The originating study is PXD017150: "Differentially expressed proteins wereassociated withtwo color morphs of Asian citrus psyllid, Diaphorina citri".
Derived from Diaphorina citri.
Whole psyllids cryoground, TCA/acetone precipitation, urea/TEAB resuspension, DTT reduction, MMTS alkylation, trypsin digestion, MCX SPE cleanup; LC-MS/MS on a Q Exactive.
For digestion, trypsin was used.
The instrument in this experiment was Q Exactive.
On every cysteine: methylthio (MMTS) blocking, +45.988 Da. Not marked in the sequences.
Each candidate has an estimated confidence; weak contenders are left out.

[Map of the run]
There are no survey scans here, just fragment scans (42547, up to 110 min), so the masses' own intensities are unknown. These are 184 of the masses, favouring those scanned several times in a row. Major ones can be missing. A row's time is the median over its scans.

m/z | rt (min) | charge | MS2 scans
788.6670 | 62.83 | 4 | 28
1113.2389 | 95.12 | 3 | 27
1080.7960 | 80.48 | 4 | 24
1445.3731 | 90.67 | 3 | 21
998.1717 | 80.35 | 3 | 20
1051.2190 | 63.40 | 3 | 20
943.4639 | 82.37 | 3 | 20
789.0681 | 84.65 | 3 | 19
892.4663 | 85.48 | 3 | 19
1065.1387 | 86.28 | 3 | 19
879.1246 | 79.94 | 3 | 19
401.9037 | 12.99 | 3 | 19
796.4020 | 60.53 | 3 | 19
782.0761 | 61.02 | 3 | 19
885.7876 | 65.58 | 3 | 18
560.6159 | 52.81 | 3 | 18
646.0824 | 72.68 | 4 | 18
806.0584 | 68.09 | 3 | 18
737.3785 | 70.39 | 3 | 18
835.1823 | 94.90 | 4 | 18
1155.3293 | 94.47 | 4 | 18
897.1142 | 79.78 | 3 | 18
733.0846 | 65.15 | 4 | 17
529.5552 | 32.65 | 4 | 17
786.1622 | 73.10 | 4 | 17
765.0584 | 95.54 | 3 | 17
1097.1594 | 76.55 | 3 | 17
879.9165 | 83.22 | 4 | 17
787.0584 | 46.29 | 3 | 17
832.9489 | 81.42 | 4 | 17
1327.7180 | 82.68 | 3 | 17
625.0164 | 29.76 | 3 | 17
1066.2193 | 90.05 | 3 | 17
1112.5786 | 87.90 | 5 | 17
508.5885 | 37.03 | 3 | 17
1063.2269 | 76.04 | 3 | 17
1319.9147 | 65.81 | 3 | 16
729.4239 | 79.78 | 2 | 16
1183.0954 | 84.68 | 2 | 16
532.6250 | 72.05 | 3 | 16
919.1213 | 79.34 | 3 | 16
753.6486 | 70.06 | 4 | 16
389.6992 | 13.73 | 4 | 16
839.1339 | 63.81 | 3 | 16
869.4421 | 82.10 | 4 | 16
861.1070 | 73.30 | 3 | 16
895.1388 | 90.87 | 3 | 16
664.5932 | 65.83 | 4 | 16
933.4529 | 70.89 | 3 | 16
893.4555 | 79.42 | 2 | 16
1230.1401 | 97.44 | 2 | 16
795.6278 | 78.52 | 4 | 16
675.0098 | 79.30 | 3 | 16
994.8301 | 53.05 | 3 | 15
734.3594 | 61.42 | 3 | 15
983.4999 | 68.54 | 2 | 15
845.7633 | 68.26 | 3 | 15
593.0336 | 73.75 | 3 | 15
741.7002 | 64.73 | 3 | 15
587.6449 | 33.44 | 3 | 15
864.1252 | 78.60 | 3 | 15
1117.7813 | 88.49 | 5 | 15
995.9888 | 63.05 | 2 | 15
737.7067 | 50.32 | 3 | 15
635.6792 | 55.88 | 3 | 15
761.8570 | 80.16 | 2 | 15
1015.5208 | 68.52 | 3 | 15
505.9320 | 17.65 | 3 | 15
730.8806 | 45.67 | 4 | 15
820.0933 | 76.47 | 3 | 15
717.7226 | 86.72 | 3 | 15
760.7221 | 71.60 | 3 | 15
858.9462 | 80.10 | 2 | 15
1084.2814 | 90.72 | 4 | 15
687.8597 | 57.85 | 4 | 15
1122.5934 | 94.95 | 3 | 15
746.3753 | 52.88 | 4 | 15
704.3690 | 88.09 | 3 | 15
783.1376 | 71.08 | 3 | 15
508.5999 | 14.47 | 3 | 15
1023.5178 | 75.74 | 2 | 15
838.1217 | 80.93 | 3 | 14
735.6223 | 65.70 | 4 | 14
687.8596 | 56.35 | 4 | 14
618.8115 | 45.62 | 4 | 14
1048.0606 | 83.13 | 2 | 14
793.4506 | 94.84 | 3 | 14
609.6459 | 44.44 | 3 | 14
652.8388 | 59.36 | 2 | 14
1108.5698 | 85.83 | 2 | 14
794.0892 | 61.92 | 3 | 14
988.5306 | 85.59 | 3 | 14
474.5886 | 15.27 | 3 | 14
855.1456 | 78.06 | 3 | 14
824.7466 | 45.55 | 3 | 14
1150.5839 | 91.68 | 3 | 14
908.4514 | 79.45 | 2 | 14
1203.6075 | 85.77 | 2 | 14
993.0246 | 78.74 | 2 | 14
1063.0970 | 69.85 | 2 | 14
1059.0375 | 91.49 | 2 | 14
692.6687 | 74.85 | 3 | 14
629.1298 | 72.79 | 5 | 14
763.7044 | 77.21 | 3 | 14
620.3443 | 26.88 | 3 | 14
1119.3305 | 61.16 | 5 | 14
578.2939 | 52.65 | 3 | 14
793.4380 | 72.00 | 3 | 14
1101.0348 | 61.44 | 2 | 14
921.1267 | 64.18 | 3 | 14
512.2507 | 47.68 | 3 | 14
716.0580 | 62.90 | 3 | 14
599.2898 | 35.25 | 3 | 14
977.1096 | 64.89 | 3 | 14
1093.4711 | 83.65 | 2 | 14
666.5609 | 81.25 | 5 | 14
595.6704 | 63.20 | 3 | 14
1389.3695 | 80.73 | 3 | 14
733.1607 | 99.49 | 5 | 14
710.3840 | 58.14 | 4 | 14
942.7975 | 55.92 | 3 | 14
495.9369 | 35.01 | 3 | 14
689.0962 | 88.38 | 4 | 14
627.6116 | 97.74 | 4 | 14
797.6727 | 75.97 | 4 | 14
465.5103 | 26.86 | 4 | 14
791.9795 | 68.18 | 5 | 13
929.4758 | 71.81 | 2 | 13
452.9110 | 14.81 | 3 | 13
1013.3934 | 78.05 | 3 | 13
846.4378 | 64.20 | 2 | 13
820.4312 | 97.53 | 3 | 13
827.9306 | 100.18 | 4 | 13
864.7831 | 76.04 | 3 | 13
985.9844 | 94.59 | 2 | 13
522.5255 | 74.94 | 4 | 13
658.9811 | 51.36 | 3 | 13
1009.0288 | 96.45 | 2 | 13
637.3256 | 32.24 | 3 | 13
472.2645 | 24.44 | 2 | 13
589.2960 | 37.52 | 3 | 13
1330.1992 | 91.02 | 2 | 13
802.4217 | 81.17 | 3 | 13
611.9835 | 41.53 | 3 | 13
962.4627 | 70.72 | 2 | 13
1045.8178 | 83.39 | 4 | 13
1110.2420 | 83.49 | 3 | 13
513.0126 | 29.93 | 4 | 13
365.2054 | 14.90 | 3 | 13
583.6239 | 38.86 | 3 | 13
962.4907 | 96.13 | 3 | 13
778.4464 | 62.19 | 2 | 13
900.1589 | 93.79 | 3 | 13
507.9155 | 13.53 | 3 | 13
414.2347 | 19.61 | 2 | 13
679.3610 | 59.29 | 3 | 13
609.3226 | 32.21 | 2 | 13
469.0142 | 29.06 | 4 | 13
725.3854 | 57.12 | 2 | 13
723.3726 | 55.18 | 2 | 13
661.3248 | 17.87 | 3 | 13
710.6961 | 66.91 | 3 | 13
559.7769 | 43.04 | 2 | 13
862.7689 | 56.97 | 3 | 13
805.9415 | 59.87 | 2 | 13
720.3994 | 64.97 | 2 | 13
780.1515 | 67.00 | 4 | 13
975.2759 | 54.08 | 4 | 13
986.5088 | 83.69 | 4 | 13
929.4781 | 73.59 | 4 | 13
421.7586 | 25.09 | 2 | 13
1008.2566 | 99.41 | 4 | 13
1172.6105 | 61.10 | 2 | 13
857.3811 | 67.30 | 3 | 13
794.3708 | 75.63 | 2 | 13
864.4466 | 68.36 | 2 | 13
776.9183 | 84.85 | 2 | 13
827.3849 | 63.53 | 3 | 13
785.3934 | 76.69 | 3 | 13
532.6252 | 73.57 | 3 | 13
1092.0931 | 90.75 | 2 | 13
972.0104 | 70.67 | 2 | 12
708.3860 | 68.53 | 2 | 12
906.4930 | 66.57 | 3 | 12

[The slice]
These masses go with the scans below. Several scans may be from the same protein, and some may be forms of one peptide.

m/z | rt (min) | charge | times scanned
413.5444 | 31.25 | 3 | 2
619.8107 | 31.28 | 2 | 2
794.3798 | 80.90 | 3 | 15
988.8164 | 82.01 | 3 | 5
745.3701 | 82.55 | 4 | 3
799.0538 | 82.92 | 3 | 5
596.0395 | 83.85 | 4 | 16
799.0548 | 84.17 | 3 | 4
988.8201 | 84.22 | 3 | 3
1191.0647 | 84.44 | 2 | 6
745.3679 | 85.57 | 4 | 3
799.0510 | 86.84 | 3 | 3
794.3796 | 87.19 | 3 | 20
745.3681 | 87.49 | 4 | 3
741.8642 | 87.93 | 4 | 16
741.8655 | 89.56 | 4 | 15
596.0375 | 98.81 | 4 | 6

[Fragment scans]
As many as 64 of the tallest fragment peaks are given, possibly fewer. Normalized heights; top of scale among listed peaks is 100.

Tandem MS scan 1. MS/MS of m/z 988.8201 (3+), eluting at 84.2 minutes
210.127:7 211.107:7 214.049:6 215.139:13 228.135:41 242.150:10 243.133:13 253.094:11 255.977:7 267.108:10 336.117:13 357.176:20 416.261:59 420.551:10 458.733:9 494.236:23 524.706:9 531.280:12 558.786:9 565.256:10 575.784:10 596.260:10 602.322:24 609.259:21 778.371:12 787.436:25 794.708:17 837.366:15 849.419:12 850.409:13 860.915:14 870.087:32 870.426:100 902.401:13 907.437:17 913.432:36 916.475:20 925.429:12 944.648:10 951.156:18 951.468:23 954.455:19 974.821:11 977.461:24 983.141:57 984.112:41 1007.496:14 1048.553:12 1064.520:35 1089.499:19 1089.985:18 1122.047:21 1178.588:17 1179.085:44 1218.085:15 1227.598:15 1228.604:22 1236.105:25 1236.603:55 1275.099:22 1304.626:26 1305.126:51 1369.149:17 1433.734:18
Best hit: NLEHDIDNIREQLEEEAEGKADLQR (confidence 99%)
Peak identities: y3 (416.26), y4 (531.28), y5 (602.32), y7 (787.44), y8 (916.48), y10^2 (558.79), y17^2 (1007.50), y19^2 (1122.05), y20^2 (1178.59), y21^2 (1236.11), y22^2 (1304.63), y22^3 (870.09), y23^2 (1369.15), b2 (228.14), b3 (357.18), b4 (494.24), b5 (609.26), b7 (837.37), b9 (1064.52), b18^2 (1089.50), b22^2 (1275.10), y11-18 (1227.60), b2-18 (210.13), b2-17 (211.11), p-17^3 (983.14), internal-LE-28 (215.14), internal-QL (242.15), internal-LE (243.13), internal-HD (253.09), internal-EH (267.11), y20^2 iso1 (1179.09), y11-18 iso1 (1228.60), y21^2 iso1 (1236.60), y22^2 iso1 (1305.13)

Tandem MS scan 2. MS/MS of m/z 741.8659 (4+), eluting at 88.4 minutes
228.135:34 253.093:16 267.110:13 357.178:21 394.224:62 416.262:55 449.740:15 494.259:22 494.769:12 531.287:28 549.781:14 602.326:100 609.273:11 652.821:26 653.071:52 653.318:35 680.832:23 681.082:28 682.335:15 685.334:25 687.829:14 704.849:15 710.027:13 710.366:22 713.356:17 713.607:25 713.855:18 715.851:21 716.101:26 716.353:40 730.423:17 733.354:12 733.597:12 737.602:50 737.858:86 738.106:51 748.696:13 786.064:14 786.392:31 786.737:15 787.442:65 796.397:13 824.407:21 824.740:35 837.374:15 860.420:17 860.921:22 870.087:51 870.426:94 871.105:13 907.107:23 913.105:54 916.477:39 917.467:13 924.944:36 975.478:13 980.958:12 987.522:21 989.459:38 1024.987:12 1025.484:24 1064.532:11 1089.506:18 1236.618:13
Same neutral mass as scan 1, at another charge, but 4 min later. Shared peaks include scan 1's b7, b18^2, y3, y4, y5, y7, y8 and y22^3.
Best hit: NLEHDIDNIREQLEEEAEGKADLQR (confidence 99%)
Peak identities: y3 (416.26), y4 (531.29), y5 (602.33), y6 (730.42), y7 (787.44), y7^2 (394.22), y8 (916.48), y9 (987.52), y9^2 (494.26), y12^2 (687.83), y18^2 (1064.53), y18^3 (710.03), y20^3 (786.06), y21^3 (824.41), y22^3 (870.09), y22^4 (652.82), y23^3 (913.11), y24^4 (713.36), b2 (228.14), b3 (357.18), b7 (837.37), b14^2 (860.42), b15^2 (924.94), b16^2 (989.46), b17^2 (1024.99), b18^2 (1089.51), y8-18^2 (449.74), y10-18^2 (549.78), b16-17^2 (980.96), p-17^4 (737.60), internal-HD (253.09), internal-EH (267.11), y22^4 iso1 (653.07), y22^4 iso2 (653.32), y18^3 iso1 (710.37), y24^4 iso1 (713.61), y24^4 iso2 (713.86), p-17^4 iso1 (737.86), p-17^4 iso2 (738.11), y20^3 iso1 (786.39), y21^3 iso1 (824.74), b14^2 iso1 (860.92), y22^3 iso1 (870.43), b17^2 iso1 (1025.48)

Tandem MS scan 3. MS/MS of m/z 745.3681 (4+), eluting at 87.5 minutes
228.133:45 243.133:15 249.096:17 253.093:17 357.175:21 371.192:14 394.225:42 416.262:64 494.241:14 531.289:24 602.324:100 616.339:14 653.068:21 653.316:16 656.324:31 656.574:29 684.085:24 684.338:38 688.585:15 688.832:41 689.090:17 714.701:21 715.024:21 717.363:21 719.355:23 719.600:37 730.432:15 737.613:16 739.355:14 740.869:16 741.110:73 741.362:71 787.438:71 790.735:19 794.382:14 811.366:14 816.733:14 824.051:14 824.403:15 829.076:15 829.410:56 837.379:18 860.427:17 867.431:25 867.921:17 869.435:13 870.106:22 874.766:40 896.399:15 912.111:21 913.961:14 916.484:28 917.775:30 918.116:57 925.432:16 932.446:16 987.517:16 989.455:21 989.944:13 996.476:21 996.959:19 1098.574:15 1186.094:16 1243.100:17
Best hit: NLEHDIDNIREQLE(+14.02)EEAEGKADLQR (confidence 40%); NLEHDIDNIREQLEE(+14.02)EAEGKADLQR (confidence 25%); NLEHDIDNIREQLEEE(+14.02)AEGKADLQR (confidence 25%); something else (confidence 10%)
The doubt is over which residue is modified.
Peak identities (first sequence): y3 (416.26), y4 (531.29), y5 (602.32), y6 (730.43), y7 (787.44), y7^2 (394.23), y8 (916.48), y9 (987.52), y18^3 (714.70), y20^3 (790.74), y21^2 (1243.10), y21^3 (829.08), y22^3 (874.77), y22^4 (656.32), y23^3 (917.78), y23^4 (688.59), b2 (228.13), b3 (357.18), b4 (494.24), b7 (837.38), b12^2 (739.36), b14^2 (867.43), b16^2 (996.48), b21^3 (816.73), y10-18 (1098.57), p-18^4 (740.87), p-17^4 (741.11), internal-LE (243.13), internal-HD (253.09), internal-EQL (371.19), y22^4 iso1 (656.57), y23^4 iso1 (688.83), p-17^4 iso1 (741.36), y23^3 iso1 (918.12)

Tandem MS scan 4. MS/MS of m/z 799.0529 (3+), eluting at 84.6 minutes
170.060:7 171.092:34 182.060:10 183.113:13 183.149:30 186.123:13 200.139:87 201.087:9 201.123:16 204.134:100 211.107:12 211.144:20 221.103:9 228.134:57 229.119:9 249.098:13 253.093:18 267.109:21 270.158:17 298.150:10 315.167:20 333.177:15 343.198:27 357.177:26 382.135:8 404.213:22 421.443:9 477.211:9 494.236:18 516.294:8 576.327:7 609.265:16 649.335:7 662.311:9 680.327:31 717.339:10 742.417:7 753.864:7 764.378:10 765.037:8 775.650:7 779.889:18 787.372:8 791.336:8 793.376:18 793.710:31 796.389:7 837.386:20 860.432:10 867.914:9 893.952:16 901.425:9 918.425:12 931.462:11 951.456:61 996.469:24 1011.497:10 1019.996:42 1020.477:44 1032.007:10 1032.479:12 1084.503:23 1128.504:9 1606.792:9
Against scan 2, the neutral mass is about 569.30 Da lighter. The peaks in common include scan 2's b2, b3 and b7. Shifted by that mass, divided by the ion's charge: that scan's y18^2 to 779.89 (y13^2 here), y22^3 to 680.33 (y17^3 here).
Best hit: NLEHDIDNIRE(+14.02)QLEEEAEGK (confidence 60%); NLEHDIDNIR(+14.02)EQLEEEAEGK (confidence 20%); something else (confidence 20%)
The doubt is over which residue is modified.
Peak identities (first sequence): y2 (204.13), y3 (333.18), y4 (404.21), y6 (662.31), y7 (791.34), y9 (1032.48), y13^2 (779.89), y15^2 (893.95), y16^2 (951.46), y17^2 (1020.00), y17^3 (680.33), y18^2 (1084.50), b2 (228.13), b3 (357.18), b4 (494.24), b5 (609.27), b7 (837.39), b16^2 (996.47), y2-18 (186.12), y3-18 (315.17), b2-17 (211.11), b4-17 (477.21), a2 (200.14), p-17^3 (793.38), internal-EA (201.09), internal-DI-28 (201.12), internal-DI (229.12), internal-EH-18 (249.10), internal-HD (253.09), internal-EH (267.11), internal-EHD (382.14), p-17^3 iso1 (793.71)

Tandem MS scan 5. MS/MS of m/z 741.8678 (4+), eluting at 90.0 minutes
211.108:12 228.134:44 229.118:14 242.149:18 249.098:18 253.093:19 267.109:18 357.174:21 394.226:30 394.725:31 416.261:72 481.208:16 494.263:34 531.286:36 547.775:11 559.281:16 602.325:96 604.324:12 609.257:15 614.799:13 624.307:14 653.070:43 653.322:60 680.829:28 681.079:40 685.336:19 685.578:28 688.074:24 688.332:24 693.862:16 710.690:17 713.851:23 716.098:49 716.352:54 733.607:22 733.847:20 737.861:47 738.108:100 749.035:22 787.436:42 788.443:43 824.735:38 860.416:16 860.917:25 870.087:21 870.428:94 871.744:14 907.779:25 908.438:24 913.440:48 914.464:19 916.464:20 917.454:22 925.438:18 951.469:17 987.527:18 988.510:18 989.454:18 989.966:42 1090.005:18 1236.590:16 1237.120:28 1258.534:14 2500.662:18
Same neutral mass as scan 1, at another charge, but 6 min later. Shared peaks include that scan's b2, b3, b5, y3, y4, y5, y7 and y22^3.
Best hit: NLEHDIDNIREQLEEEAEGKADLQR (confidence 90%)
Peak identities: y3 (416.26), y4 (531.29), y5 (602.33), y7 (787.44), y7^2 (394.23), y9 (987.53), y9^2 (494.26), y22^3 (870.09), b2 (228.13), b3 (357.17), b5 (609.26), b14^2 (860.42), b16^2 (989.45), y11-17^2 (614.80), b2-17 (211.11), y7^2 iso1 (394.73), b14^2 iso1 (860.92)

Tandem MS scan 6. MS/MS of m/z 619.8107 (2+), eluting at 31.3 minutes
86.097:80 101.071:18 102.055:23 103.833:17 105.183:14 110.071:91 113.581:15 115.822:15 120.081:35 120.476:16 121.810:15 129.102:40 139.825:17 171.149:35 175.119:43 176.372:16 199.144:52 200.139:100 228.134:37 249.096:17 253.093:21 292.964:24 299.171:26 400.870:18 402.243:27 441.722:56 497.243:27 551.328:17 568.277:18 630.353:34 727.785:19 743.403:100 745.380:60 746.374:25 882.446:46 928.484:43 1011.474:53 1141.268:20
Best hit: NLEHDIDNIR (confidence 99%)
Peak identities: y1 (175.12), y3 (402.24), y5 (630.35), y6 (745.38), y7 (882.45), y7^2 (441.72), y8 (1011.47), b2 (228.13), y8-18^2 (497.24), a2 (200.14), internal-HD (253.09), imm L/I (86.10), imm E (102.06), imm H (110.07)

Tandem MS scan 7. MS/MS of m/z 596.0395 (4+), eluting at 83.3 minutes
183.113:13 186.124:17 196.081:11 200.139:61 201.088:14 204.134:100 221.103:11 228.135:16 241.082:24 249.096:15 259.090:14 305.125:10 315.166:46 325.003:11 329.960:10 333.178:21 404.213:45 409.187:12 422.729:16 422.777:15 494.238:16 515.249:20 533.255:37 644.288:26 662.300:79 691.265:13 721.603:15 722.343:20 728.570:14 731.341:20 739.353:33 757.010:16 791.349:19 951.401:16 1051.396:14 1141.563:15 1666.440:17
Relative to scan 2, this peptide measures about 583.31 Da lighter. Recurring here: that scan's b2. Shifted by that mass: scan 2's y7 to 204.13 (y2 here), y8 to 333.18 (y3 here), y9 to 404.21 (y4 here).
Best hit: NLEHDIDNIREQLEEEAEGK (confidence 90%)
Peak identities: y2 (204.13), y3 (333.18), y4 (404.21), y5 (533.26), y6 (662.30), y7 (791.35), b2 (228.14), b4 (494.24), b6 (722.34), b8 (951.40), b12^2 (739.35), y2-18 (186.12), y3-18 (315.17), y5-18 (515.25), y6-18 (644.29), a2 (200.14), internal-EA (201.09), internal-EE-18 (241.08), internal-EE (259.09)

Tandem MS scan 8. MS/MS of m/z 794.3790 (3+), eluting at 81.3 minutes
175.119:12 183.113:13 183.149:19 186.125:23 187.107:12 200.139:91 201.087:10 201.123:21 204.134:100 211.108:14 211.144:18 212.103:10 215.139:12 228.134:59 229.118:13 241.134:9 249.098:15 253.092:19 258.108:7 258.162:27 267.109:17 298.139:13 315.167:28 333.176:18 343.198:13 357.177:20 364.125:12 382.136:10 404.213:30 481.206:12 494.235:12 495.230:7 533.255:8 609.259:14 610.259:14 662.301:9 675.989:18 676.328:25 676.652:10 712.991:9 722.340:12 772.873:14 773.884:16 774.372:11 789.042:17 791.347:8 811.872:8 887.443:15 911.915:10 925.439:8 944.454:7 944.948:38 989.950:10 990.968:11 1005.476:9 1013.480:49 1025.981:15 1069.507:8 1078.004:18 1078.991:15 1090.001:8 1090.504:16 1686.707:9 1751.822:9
The same neutral mass as scan 7, at another charge, but 2 min earlier. Recurring here: scan 7's b4, b6, y2, y3, y4, y5, y6 and y7.
Best hit: NLEHDIDNIREQLEEEAEGK (confidence 99%)
Peak identities: y2 (204.13), y3 (333.18), y4 (404.21), y5 (533.26), y6 (662.30), y7 (791.35), y13^2 (772.87), y16^2 (944.45), b2 (228.13), b3 (357.18), b4 (494.24), b5 (609.26), b6 (722.34), y2-18 (186.13), y2-17 (187.11), y3-18 (315.17), b2-17 (211.11), a2 (200.14), internal-AEG (258.11), internal-EHD-18 (364.13), internal-EHD (382.14), internal-HDID (481.21)

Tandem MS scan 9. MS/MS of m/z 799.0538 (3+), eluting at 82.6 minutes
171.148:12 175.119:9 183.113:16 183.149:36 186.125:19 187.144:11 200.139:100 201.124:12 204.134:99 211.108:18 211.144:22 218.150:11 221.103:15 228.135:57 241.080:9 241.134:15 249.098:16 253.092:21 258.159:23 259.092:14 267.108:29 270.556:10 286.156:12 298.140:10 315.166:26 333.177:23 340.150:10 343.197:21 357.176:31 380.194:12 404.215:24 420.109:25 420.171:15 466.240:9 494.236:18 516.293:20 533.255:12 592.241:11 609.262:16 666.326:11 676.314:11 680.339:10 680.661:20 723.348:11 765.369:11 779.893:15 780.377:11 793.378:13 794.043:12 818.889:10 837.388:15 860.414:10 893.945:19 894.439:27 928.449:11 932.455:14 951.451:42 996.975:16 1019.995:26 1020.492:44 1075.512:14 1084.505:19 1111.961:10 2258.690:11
Against scan 7, this peptide measures about 14.01 Da heavier. The peaks in common include that scan's b2, b4, y2, y3, y4 and y5. Moved by the same mass: scan 7's y6 to 676.31.
Best hit: NLEHDIDNIREQLEE(+14.02)EAEGK (confidence 80%); NLEHDIDNIREQLEEE(+14.02)AEGK (confidence 5%)
The doubt is over which residue is modified.
Peak identities (first sequence): y2 (204.13), y3 (333.18), y4 (404.22), y5 (533.26), y6 (676.31), y11^2 (666.33), y13^2 (779.89), y15^2 (893.95), y16^2 (951.45), y17^2 (1020.00), y18^2 (1084.51), b2 (228.14), b3 (357.18), b4 (494.24), b5 (609.26), b14^2 (860.41), y2-18 (186.13), y3-18 (315.17), y18-18^2 (1075.51), b2-17 (211.11), b3-17 (340.15), b5-17 (592.24), a2 (200.14), a4 (466.24), p-17^3 (793.38), internal-EH-18 (249.10), internal-HD (253.09), internal-EH (267.11), internal-LEH (380.19), y15^2 iso1 (894.44), y17^2 iso1 (1020.49)

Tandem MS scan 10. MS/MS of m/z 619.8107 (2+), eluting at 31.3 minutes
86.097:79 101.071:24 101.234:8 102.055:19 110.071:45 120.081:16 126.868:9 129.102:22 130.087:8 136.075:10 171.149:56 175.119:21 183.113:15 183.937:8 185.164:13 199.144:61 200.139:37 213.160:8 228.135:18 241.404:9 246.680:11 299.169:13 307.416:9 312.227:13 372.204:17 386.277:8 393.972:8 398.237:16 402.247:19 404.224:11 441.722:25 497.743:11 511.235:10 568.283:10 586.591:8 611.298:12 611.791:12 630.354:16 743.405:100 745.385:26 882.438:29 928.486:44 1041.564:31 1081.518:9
The same precursor as scan 6 and at about the same time. The peaks in common include that scan's b2, y1, y3, y5, y6, y7 and y7^2.
Best hit: NLEHDIDNIR (confidence 99%)
Peak identities: y1 (175.12), y3 (402.25), y5 (630.35), y6 (745.39), y7 (882.44), y7^2 (441.72), b2 (228.14), y8-17^2 (497.74), a2 (200.14), p-17^2 (611.30), imm L/I (86.10), imm E (102.06), imm H (110.07)
Looks chimeric with: VVLGQPLEQTR, charge 2, m/z 620.36; its peaks: b2 (199.14), b3 (312.23), y3 (404.22), y6 (743.41), y8 (928.49), y9 (1041.56)

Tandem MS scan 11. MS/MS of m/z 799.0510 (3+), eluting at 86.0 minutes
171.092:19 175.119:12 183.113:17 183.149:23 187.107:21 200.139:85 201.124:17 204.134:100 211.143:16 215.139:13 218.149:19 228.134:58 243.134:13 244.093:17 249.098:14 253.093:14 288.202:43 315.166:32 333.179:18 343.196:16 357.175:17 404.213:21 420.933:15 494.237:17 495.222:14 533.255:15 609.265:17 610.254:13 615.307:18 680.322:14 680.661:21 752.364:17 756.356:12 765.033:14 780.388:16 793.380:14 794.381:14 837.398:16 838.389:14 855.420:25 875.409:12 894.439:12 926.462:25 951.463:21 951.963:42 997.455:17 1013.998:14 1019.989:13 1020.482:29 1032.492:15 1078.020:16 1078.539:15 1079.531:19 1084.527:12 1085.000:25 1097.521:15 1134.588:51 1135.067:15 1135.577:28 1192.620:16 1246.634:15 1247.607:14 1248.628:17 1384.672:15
Best hit: no confident match

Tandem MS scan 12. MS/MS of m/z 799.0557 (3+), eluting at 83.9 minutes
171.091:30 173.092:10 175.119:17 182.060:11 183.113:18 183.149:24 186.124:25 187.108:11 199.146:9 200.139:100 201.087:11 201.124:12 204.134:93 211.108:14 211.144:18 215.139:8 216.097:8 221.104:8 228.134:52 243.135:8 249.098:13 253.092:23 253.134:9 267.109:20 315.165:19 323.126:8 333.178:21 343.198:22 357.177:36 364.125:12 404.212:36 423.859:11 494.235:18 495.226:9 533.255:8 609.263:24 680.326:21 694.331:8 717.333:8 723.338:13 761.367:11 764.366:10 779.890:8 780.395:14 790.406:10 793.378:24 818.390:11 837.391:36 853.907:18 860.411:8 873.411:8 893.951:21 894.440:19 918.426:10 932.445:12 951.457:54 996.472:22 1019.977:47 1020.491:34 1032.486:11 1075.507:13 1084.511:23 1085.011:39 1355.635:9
Against scan 7, the neutral mass is about 14.02 Da heavier. Shared peaks include scan 7's b2, b4, y2, y3, y4 and y5.
Best hit: NLEHDIDNIREQLEE(+14.02)EAEGK (confidence 50%); NLEHDIDNIREQLE(+14.02)EEAEGK (confidence 15%); NLEHDIDNIRE(+14.02)QLEEEAEGK (confidence 15%); NLEHDIDNIR(+14.02)EQLEEEAEGK (confidence 5%); something else (confidence 15%)
The doubt is over which residue is modified.
Peak identities (first sequence): y2 (204.13), y3 (333.18), y4 (404.21), y5 (533.26), y8 (918.43), y13^2 (779.89), y14^2 (837.39), y15^2 (893.95), y16^2 (951.46), y17^2 (1019.98), y17^3 (680.33), y18^2 (1084.51), y18^3 (723.34), b2 (228.13), b3 (357.18), b4 (494.24), b5 (609.26), b14^2 (860.41), b16^2 (996.47), y2-18 (186.12), y2-17 (187.11), y3-18 (315.17), y18-18^2 (1075.51), b2-17 (211.11), a2 (200.14), p-17^3 (793.38), internal-EA-28 (173.09), internal-EA (201.09), internal-LE-28 (215.14), internal-LE (243.14), internal-EH-18 (249.10), internal-HD (253.09), internal-EH (267.11), y13^2 iso1 (780.40), y18^2 iso1 (1085.01)

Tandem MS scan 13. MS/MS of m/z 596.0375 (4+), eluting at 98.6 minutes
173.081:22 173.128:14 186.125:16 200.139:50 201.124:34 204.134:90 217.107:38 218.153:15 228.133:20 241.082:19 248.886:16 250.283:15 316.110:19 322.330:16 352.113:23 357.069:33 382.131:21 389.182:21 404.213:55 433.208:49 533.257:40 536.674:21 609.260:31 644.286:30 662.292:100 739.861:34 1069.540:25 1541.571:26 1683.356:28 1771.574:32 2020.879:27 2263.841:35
The same neutral mass as scan 8, at another charge, but 17 min later. The peaks in common include scan 8's b2, b5, y2, y4, y5 and y6.
Best hit: NLEHDIDNIREQLEEEAEGK (confidence 90%)
Peak identities: y2 (204.13), y4 (404.21), y5 (533.26), y6 (662.29), b2 (228.13), b5 (609.26), y2-18 (186.13), y6-18 (644.29), a2 (200.14)

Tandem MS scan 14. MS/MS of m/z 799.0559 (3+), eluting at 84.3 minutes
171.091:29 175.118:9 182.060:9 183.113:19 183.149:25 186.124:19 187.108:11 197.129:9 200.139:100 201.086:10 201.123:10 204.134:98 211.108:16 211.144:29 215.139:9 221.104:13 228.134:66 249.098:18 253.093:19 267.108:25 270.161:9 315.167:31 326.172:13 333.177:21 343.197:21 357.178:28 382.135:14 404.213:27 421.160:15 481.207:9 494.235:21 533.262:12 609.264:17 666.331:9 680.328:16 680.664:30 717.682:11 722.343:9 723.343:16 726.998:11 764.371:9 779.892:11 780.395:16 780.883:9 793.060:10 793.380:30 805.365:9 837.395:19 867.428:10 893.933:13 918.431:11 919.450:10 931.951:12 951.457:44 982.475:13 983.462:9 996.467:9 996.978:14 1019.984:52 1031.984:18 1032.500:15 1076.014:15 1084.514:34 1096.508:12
Against scan 7, this peptide measures about 14.02 Da heavier. Recurring here: scan 7's b2, b4, b6, y2, y3, y4 and y5. Shifted by that mass: scan 7's y7 to 805.37.
Best hit: NLEHDIDNIREQLE(+14.02)EEAEGK (confidence 75%); NLEHDIDNIREQLEE(+14.02)EAEGK (confidence 10%); something else (confidence 15%)
The doubt is over which residue is modified.
Peak identities (first sequence): y2 (204.13), y3 (333.18), y4 (404.21), y5 (533.26), y7 (805.37), y8 (918.43), y11^2 (666.33), y13^2 (779.89), y14^2 (837.40), y15^2 (893.93), y16^2 (951.46), y17^2 (1019.98), y17^3 (680.33), y18^2 (1084.51), y18^3 (723.34), b2 (228.13), b3 (357.18), b4 (494.24), b5 (609.26), b6 (722.34), b14^2 (867.43), b15^2 (931.95), b16^2 (996.47), b17^2 (1031.98), b18^2 (1096.51), y2-18 (186.12), y2-17 (187.11), y3-18 (315.17), y18-17^2 (1076.01), b2-17 (211.11), a2 (200.14), p-18^3 (793.06), p-17^3 (793.38), internal-EA (201.09), internal-EH-18 (249.10), internal-HD (253.09), internal-EH (267.11), internal-EHD (382.14), internal-HDID (481.21), y17^3 iso1 (680.66), y13^2 iso1 (780.40)

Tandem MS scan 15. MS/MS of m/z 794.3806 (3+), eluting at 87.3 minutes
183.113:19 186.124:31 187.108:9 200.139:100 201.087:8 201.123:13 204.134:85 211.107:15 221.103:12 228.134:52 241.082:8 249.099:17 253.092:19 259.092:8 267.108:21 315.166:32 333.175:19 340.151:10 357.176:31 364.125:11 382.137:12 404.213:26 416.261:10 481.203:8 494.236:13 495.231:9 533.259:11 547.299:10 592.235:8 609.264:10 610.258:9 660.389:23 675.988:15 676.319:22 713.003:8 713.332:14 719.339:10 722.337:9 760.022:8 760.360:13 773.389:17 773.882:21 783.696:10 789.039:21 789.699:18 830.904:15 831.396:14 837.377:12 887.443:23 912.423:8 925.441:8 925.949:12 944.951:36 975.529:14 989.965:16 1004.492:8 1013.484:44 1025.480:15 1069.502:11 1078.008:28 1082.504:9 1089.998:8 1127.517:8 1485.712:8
The same neutral mass as scan 13, in a different charge state, but 11 min earlier. Recurring here: scan 13's b2, b5, y2, y4 and y5.
Best hit: NLEHDIDNIREQLEEEAEGK (confidence 99%)
Peak identities: y2 (204.13), y3 (333.18), y4 (404.21), y5 (533.26), b2 (228.13), b3 (357.18), b4 (494.24), b5 (609.26), b6 (722.34), b7 (837.38), y2-18 (186.12), y2-17 (187.11), y3-18 (315.17), b2-17 (211.11), b3-17 (340.15), b5-17 (592.24), a2 (200.14), internal-EHD-18 (364.13), internal-EHD (382.14), internal-HDID (481.20)

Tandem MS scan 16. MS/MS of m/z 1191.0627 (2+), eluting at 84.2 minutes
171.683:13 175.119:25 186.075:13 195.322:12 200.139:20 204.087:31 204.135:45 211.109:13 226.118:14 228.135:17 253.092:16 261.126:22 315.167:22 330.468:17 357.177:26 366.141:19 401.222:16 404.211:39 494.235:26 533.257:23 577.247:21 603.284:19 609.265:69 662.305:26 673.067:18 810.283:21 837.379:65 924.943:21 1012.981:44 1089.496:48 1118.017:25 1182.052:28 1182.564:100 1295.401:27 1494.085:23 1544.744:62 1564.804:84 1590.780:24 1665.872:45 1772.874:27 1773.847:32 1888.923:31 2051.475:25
Same neutral mass as scan 8, at another charge, but 3 min later. Recurring here: scan 8's b2, b3, b4, b5, y2, y4, y5 and y6.
Best hit: NLEHDIDNIREQLEEEAEGK (confidence 99%)
Peak identities: y2 (204.14), y4 (404.21), y5 (533.26), y6 (662.31), y13 (1544.74), y15 (1772.87), y17^2 (1012.98), b2 (228.14), b3 (357.18), b4 (494.24), b5 (609.27), b7 (837.38), b13 (1590.78), b15^2 (924.94), b18^2 (1089.50), b19^2 (1118.02), y3-18 (315.17), b2-17 (211.11), a2 (200.14), p-18^2 (1182.05), p-17^2 (1182.56), internal-HD (253.09)

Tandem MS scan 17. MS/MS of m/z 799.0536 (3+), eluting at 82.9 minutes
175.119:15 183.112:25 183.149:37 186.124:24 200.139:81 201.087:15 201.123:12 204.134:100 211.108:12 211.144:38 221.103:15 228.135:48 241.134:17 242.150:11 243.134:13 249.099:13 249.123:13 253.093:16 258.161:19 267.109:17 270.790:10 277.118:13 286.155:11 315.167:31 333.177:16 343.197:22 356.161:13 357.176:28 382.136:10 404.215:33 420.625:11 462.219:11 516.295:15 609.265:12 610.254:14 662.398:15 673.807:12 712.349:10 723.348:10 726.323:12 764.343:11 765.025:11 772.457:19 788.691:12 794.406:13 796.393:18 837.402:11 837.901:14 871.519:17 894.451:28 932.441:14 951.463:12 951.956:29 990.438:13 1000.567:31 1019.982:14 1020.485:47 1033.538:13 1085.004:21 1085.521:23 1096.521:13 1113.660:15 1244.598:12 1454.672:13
Best hit: none found

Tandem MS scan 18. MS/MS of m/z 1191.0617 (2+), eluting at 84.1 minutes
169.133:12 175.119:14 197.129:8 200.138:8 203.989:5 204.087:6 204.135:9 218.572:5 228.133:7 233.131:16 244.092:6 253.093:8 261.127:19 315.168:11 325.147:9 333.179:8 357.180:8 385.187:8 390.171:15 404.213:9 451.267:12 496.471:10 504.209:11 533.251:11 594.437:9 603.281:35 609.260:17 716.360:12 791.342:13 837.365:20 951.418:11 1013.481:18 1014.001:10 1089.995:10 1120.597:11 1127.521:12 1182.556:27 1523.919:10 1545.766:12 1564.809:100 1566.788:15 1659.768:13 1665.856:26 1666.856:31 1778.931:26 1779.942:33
Same precursor as scan 16 and at about the same time. Recurring here: scan 16's b2, b3, b5, b7, y2, y4 and y5.
Best hit: NLEHDIDNIREQLEEEAEGK (confidence 99%)
Peak identities: y2 (204.14), y3 (333.18), y4 (404.21), y5 (533.25), y7 (791.34), y14 (1659.77), b2 (228.13), b3 (357.18), b5 (609.26), b7 (837.37), b8 (951.42), y3-18 (315.17), a2 (200.14), p-17^2 (1182.56)

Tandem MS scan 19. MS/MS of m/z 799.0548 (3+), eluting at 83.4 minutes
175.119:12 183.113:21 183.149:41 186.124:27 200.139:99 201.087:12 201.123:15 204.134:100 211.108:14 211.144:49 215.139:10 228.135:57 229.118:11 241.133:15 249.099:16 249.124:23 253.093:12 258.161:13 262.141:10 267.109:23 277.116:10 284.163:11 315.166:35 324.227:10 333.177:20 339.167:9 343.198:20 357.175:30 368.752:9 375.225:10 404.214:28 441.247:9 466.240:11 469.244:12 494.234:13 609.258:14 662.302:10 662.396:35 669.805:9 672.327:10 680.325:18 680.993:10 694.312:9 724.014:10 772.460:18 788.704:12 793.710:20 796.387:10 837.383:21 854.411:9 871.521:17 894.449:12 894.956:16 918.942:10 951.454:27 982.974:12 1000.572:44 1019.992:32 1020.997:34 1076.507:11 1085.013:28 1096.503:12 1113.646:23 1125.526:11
Best hit: NLEHDIDNIRE(+14.02)QLEEEAEGK (confidence 15%); NLEHDIDNIREQLE(+14.02)EEAEGK (confidence 15%); NLEHDIDNIR(+14.02)EQLEEEAEGK (confidence 5%); something else (confidence 65%)
The doubt is over which residue is modified.
Peak identities (first sequence): y2 (204.13), y3 (333.18), y4 (404.21), y6 (662.30), y16^2 (951.45), y17^2 (1019.99), y17^3 (680.33), b2 (228.14), b3 (357.18), b4 (494.23), b5 (609.26), b7 (837.38), b18^2 (1096.50), y2-18 (186.12), y3-18 (315.17), b2-17 (211.11), b3-18 (339.17), a2 (200.14), a4 (466.24)

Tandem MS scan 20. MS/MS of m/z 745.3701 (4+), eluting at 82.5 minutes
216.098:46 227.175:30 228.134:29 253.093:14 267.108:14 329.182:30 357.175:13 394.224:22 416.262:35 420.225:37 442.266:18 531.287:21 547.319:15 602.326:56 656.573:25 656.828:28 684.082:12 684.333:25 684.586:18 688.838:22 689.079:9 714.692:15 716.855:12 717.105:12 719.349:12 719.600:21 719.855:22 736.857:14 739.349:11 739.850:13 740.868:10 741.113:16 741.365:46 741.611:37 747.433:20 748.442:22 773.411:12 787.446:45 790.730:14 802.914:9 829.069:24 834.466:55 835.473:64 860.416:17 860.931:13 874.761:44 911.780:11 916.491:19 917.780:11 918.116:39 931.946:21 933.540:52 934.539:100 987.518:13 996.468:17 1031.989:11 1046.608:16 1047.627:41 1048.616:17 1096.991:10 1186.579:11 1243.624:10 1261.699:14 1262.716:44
Best hit: no peptide assigned

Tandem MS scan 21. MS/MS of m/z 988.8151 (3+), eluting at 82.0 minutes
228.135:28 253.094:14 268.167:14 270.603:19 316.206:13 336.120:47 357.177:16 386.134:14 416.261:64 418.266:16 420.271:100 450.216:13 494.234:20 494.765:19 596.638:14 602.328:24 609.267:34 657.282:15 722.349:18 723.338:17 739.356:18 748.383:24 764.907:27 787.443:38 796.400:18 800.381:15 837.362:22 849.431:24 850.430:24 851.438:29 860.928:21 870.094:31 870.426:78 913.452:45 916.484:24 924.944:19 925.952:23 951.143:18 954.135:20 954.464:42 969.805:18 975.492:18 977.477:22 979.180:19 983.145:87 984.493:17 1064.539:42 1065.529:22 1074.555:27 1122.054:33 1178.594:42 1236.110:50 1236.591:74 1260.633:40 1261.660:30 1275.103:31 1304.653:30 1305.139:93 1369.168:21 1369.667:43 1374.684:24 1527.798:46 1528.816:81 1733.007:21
The same neutral mass as scan 2, at another charge, but 6 min earlier. Shared peaks include that scan's b3, b15^2, y3, y5, y7, y8, y18^2 and y22^3.
Best hit: NLEHDIDNIREQLEEEAEGKADLQR (confidence 99%)
Peak identities: y3 (416.26), y5 (602.33), y7 (787.44), y8 (916.48), y18^2 (1064.54), y19^2 (1122.05), y20^2 (1178.59), y21^2 (1236.11), y22^2 (1304.65), y22^3 (870.09), y23^2 (1369.17), b2 (228.14), b3 (357.18), b4 (494.23), b5 (609.27), b6 (722.35), b12^2 (739.36), b15^2 (924.94), b22^2 (1275.10), p-17^3 (983.15), y22^3 iso1 (870.43), y23^2 iso1 (1369.67)

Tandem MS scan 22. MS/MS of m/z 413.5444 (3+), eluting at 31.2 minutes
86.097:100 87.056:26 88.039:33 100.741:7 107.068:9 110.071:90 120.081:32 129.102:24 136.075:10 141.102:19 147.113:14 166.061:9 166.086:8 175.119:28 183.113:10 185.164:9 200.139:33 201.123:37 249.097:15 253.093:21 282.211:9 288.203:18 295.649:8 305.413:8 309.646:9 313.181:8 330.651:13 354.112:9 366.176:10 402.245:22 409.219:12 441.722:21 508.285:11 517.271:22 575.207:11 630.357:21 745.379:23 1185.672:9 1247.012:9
Same neutral mass as scan 6, in a different charge state and at about the same time. Shared peaks include that scan's y1, y3, y5, y6 and y7^2.
Best hit: NLEHDIDNIR (confidence 99%)
Peak identities: y1 (175.12), y2 (288.20), y3 (402.25), y4 (517.27), y5 (630.36), y6 (745.38), y7^2 (441.72), a1 (87.06), a2 (200.14), internal-HD (253.09), internal-HDI (366.18), imm L/I (86.10), imm D (88.04), imm H (110.07)

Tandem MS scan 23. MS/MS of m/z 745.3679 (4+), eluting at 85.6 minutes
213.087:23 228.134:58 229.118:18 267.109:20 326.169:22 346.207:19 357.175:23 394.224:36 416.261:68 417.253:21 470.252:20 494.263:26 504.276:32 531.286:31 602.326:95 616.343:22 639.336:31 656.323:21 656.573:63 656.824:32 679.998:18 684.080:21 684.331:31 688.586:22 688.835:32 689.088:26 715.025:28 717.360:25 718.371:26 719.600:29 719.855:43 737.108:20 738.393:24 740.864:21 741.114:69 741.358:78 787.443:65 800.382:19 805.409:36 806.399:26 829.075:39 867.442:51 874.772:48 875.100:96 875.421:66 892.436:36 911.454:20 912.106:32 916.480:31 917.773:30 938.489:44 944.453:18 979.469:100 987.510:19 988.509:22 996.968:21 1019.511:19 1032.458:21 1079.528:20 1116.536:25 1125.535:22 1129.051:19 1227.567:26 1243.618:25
Best hit: NLEHDIDNIRE(+14.02)QLEEEAEGKADLQR (confidence 10%); NLEHDIDNIREQLE(+14.02)EEAEGKADLQR (confidence 5%); NLEHDIDNIREQLEE(+14.02)EAEGKADLQR (confidence 5%); NLEHDIDNIREQLEEE(+14.02)AEGKADLQR (confidence 5%); something else (confidence 75%)
The doubt is over which residue is modified.
Peak identities (first sequence): y3 (416.26), y4 (531.29), y5 (602.33), y7 (787.44), y7^2 (394.22), y8 (916.48), y9 (987.51), y9^2 (494.26), y19^2 (1129.05), y21^3 (829.08), y22^3 (874.77), y22^4 (656.32), y23^3 (917.77), y23^4 (688.59), b2 (228.13), b3 (357.18), p-18^4 (740.86), p-17^4 (741.11), y22^4 iso1 (656.57), y22^4 iso2 (656.82), y23^4 iso1 (688.84), y23^4 iso2 (689.09), p-17^4 iso1 (741.36), y22^3 iso1 (875.10), y9 iso1 (988.51)

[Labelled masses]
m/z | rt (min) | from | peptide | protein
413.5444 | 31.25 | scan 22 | NLEHDIDNIR | Myosin heavy chain, muscle-like (A0A3Q0JGS7)
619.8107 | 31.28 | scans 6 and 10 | NLEHDIDNIR | Myosin heavy chain, muscle-like (A0A3Q0JGS7)
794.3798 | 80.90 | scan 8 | NLEHDIDNIREQLEEEAEGK | Myosin heavy chain, muscle-like (A0A3Q0JGS7)
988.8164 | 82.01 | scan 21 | NLEHDIDNIREQLEEEAEGKADLQR | Myosin heavy chain, muscle-like (A0A3Q0JGS7)
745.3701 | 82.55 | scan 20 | unassigned | -
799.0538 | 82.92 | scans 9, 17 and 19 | NLEHDIDNIREQLEE(+14.02)EAEGK (site uncertain) | Myosin heavy chain, muscle-like (A0A3Q0JGS7)
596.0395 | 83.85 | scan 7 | NLEHDIDNIREQLEEEAEGK | Myosin heavy chain, muscle-like (A0A3Q0JGS7)
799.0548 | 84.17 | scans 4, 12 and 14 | NLEHDIDNIREQLE(+14.02)EEAEGK (site uncertain) | Myosin heavy chain, muscle-like (A0A3Q0JGS7)
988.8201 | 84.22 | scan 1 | NLEHDIDNIREQLEEEAEGKADLQR | Myosin heavy chain, muscle-like (A0A3Q0JGS7)
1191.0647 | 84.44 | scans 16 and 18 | NLEHDIDNIREQLEEEAEGK | Myosin heavy chain, muscle-like (A0A3Q0JGS7)
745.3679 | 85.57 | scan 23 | NLEHDIDNIRE(+14.02)QLEEEAEGKADLQR (only a guess) | Myosin heavy chain, muscle-like (A0A3Q0JGS7), if the peptide is right
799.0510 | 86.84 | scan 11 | unassigned | -
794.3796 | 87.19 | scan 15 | NLEHDIDNIREQLEEEAEGK | Myosin heavy chain, muscle-like (A0A3Q0JGS7)
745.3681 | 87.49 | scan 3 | NLEHDIDNIREQLE(+14.02)EEAEGKADLQR (site uncertain) | Myosin heavy chain, muscle-like (A0A3Q0JGS7)
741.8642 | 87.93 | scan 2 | NLEHDIDNIREQLEEEAEGKADLQR | Myosin heavy chain, muscle-like (A0A3Q0JGS7)
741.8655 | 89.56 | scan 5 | NLEHDIDNIREQLEEEAEGKADLQR | Myosin heavy chain, muscle-like (A0A3Q0JGS7)
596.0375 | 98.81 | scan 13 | NLEHDIDNIREQLEEEAEGK | Myosin heavy chain, muscle-like (A0A3Q0JGS7)

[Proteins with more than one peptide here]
- Scans 1, 2, 3, 5, 6, 7, 8, 9, 10, 12, 13, 14, 15, 16, 18, 21 and 22: 3 peptides of Myosin heavy chain, muscle-like (LOC103520899, A0A3Q0JGS7). These scans cover residues 295-319 of its 350 residues. Scans 4, 19 and 23 may belong here too.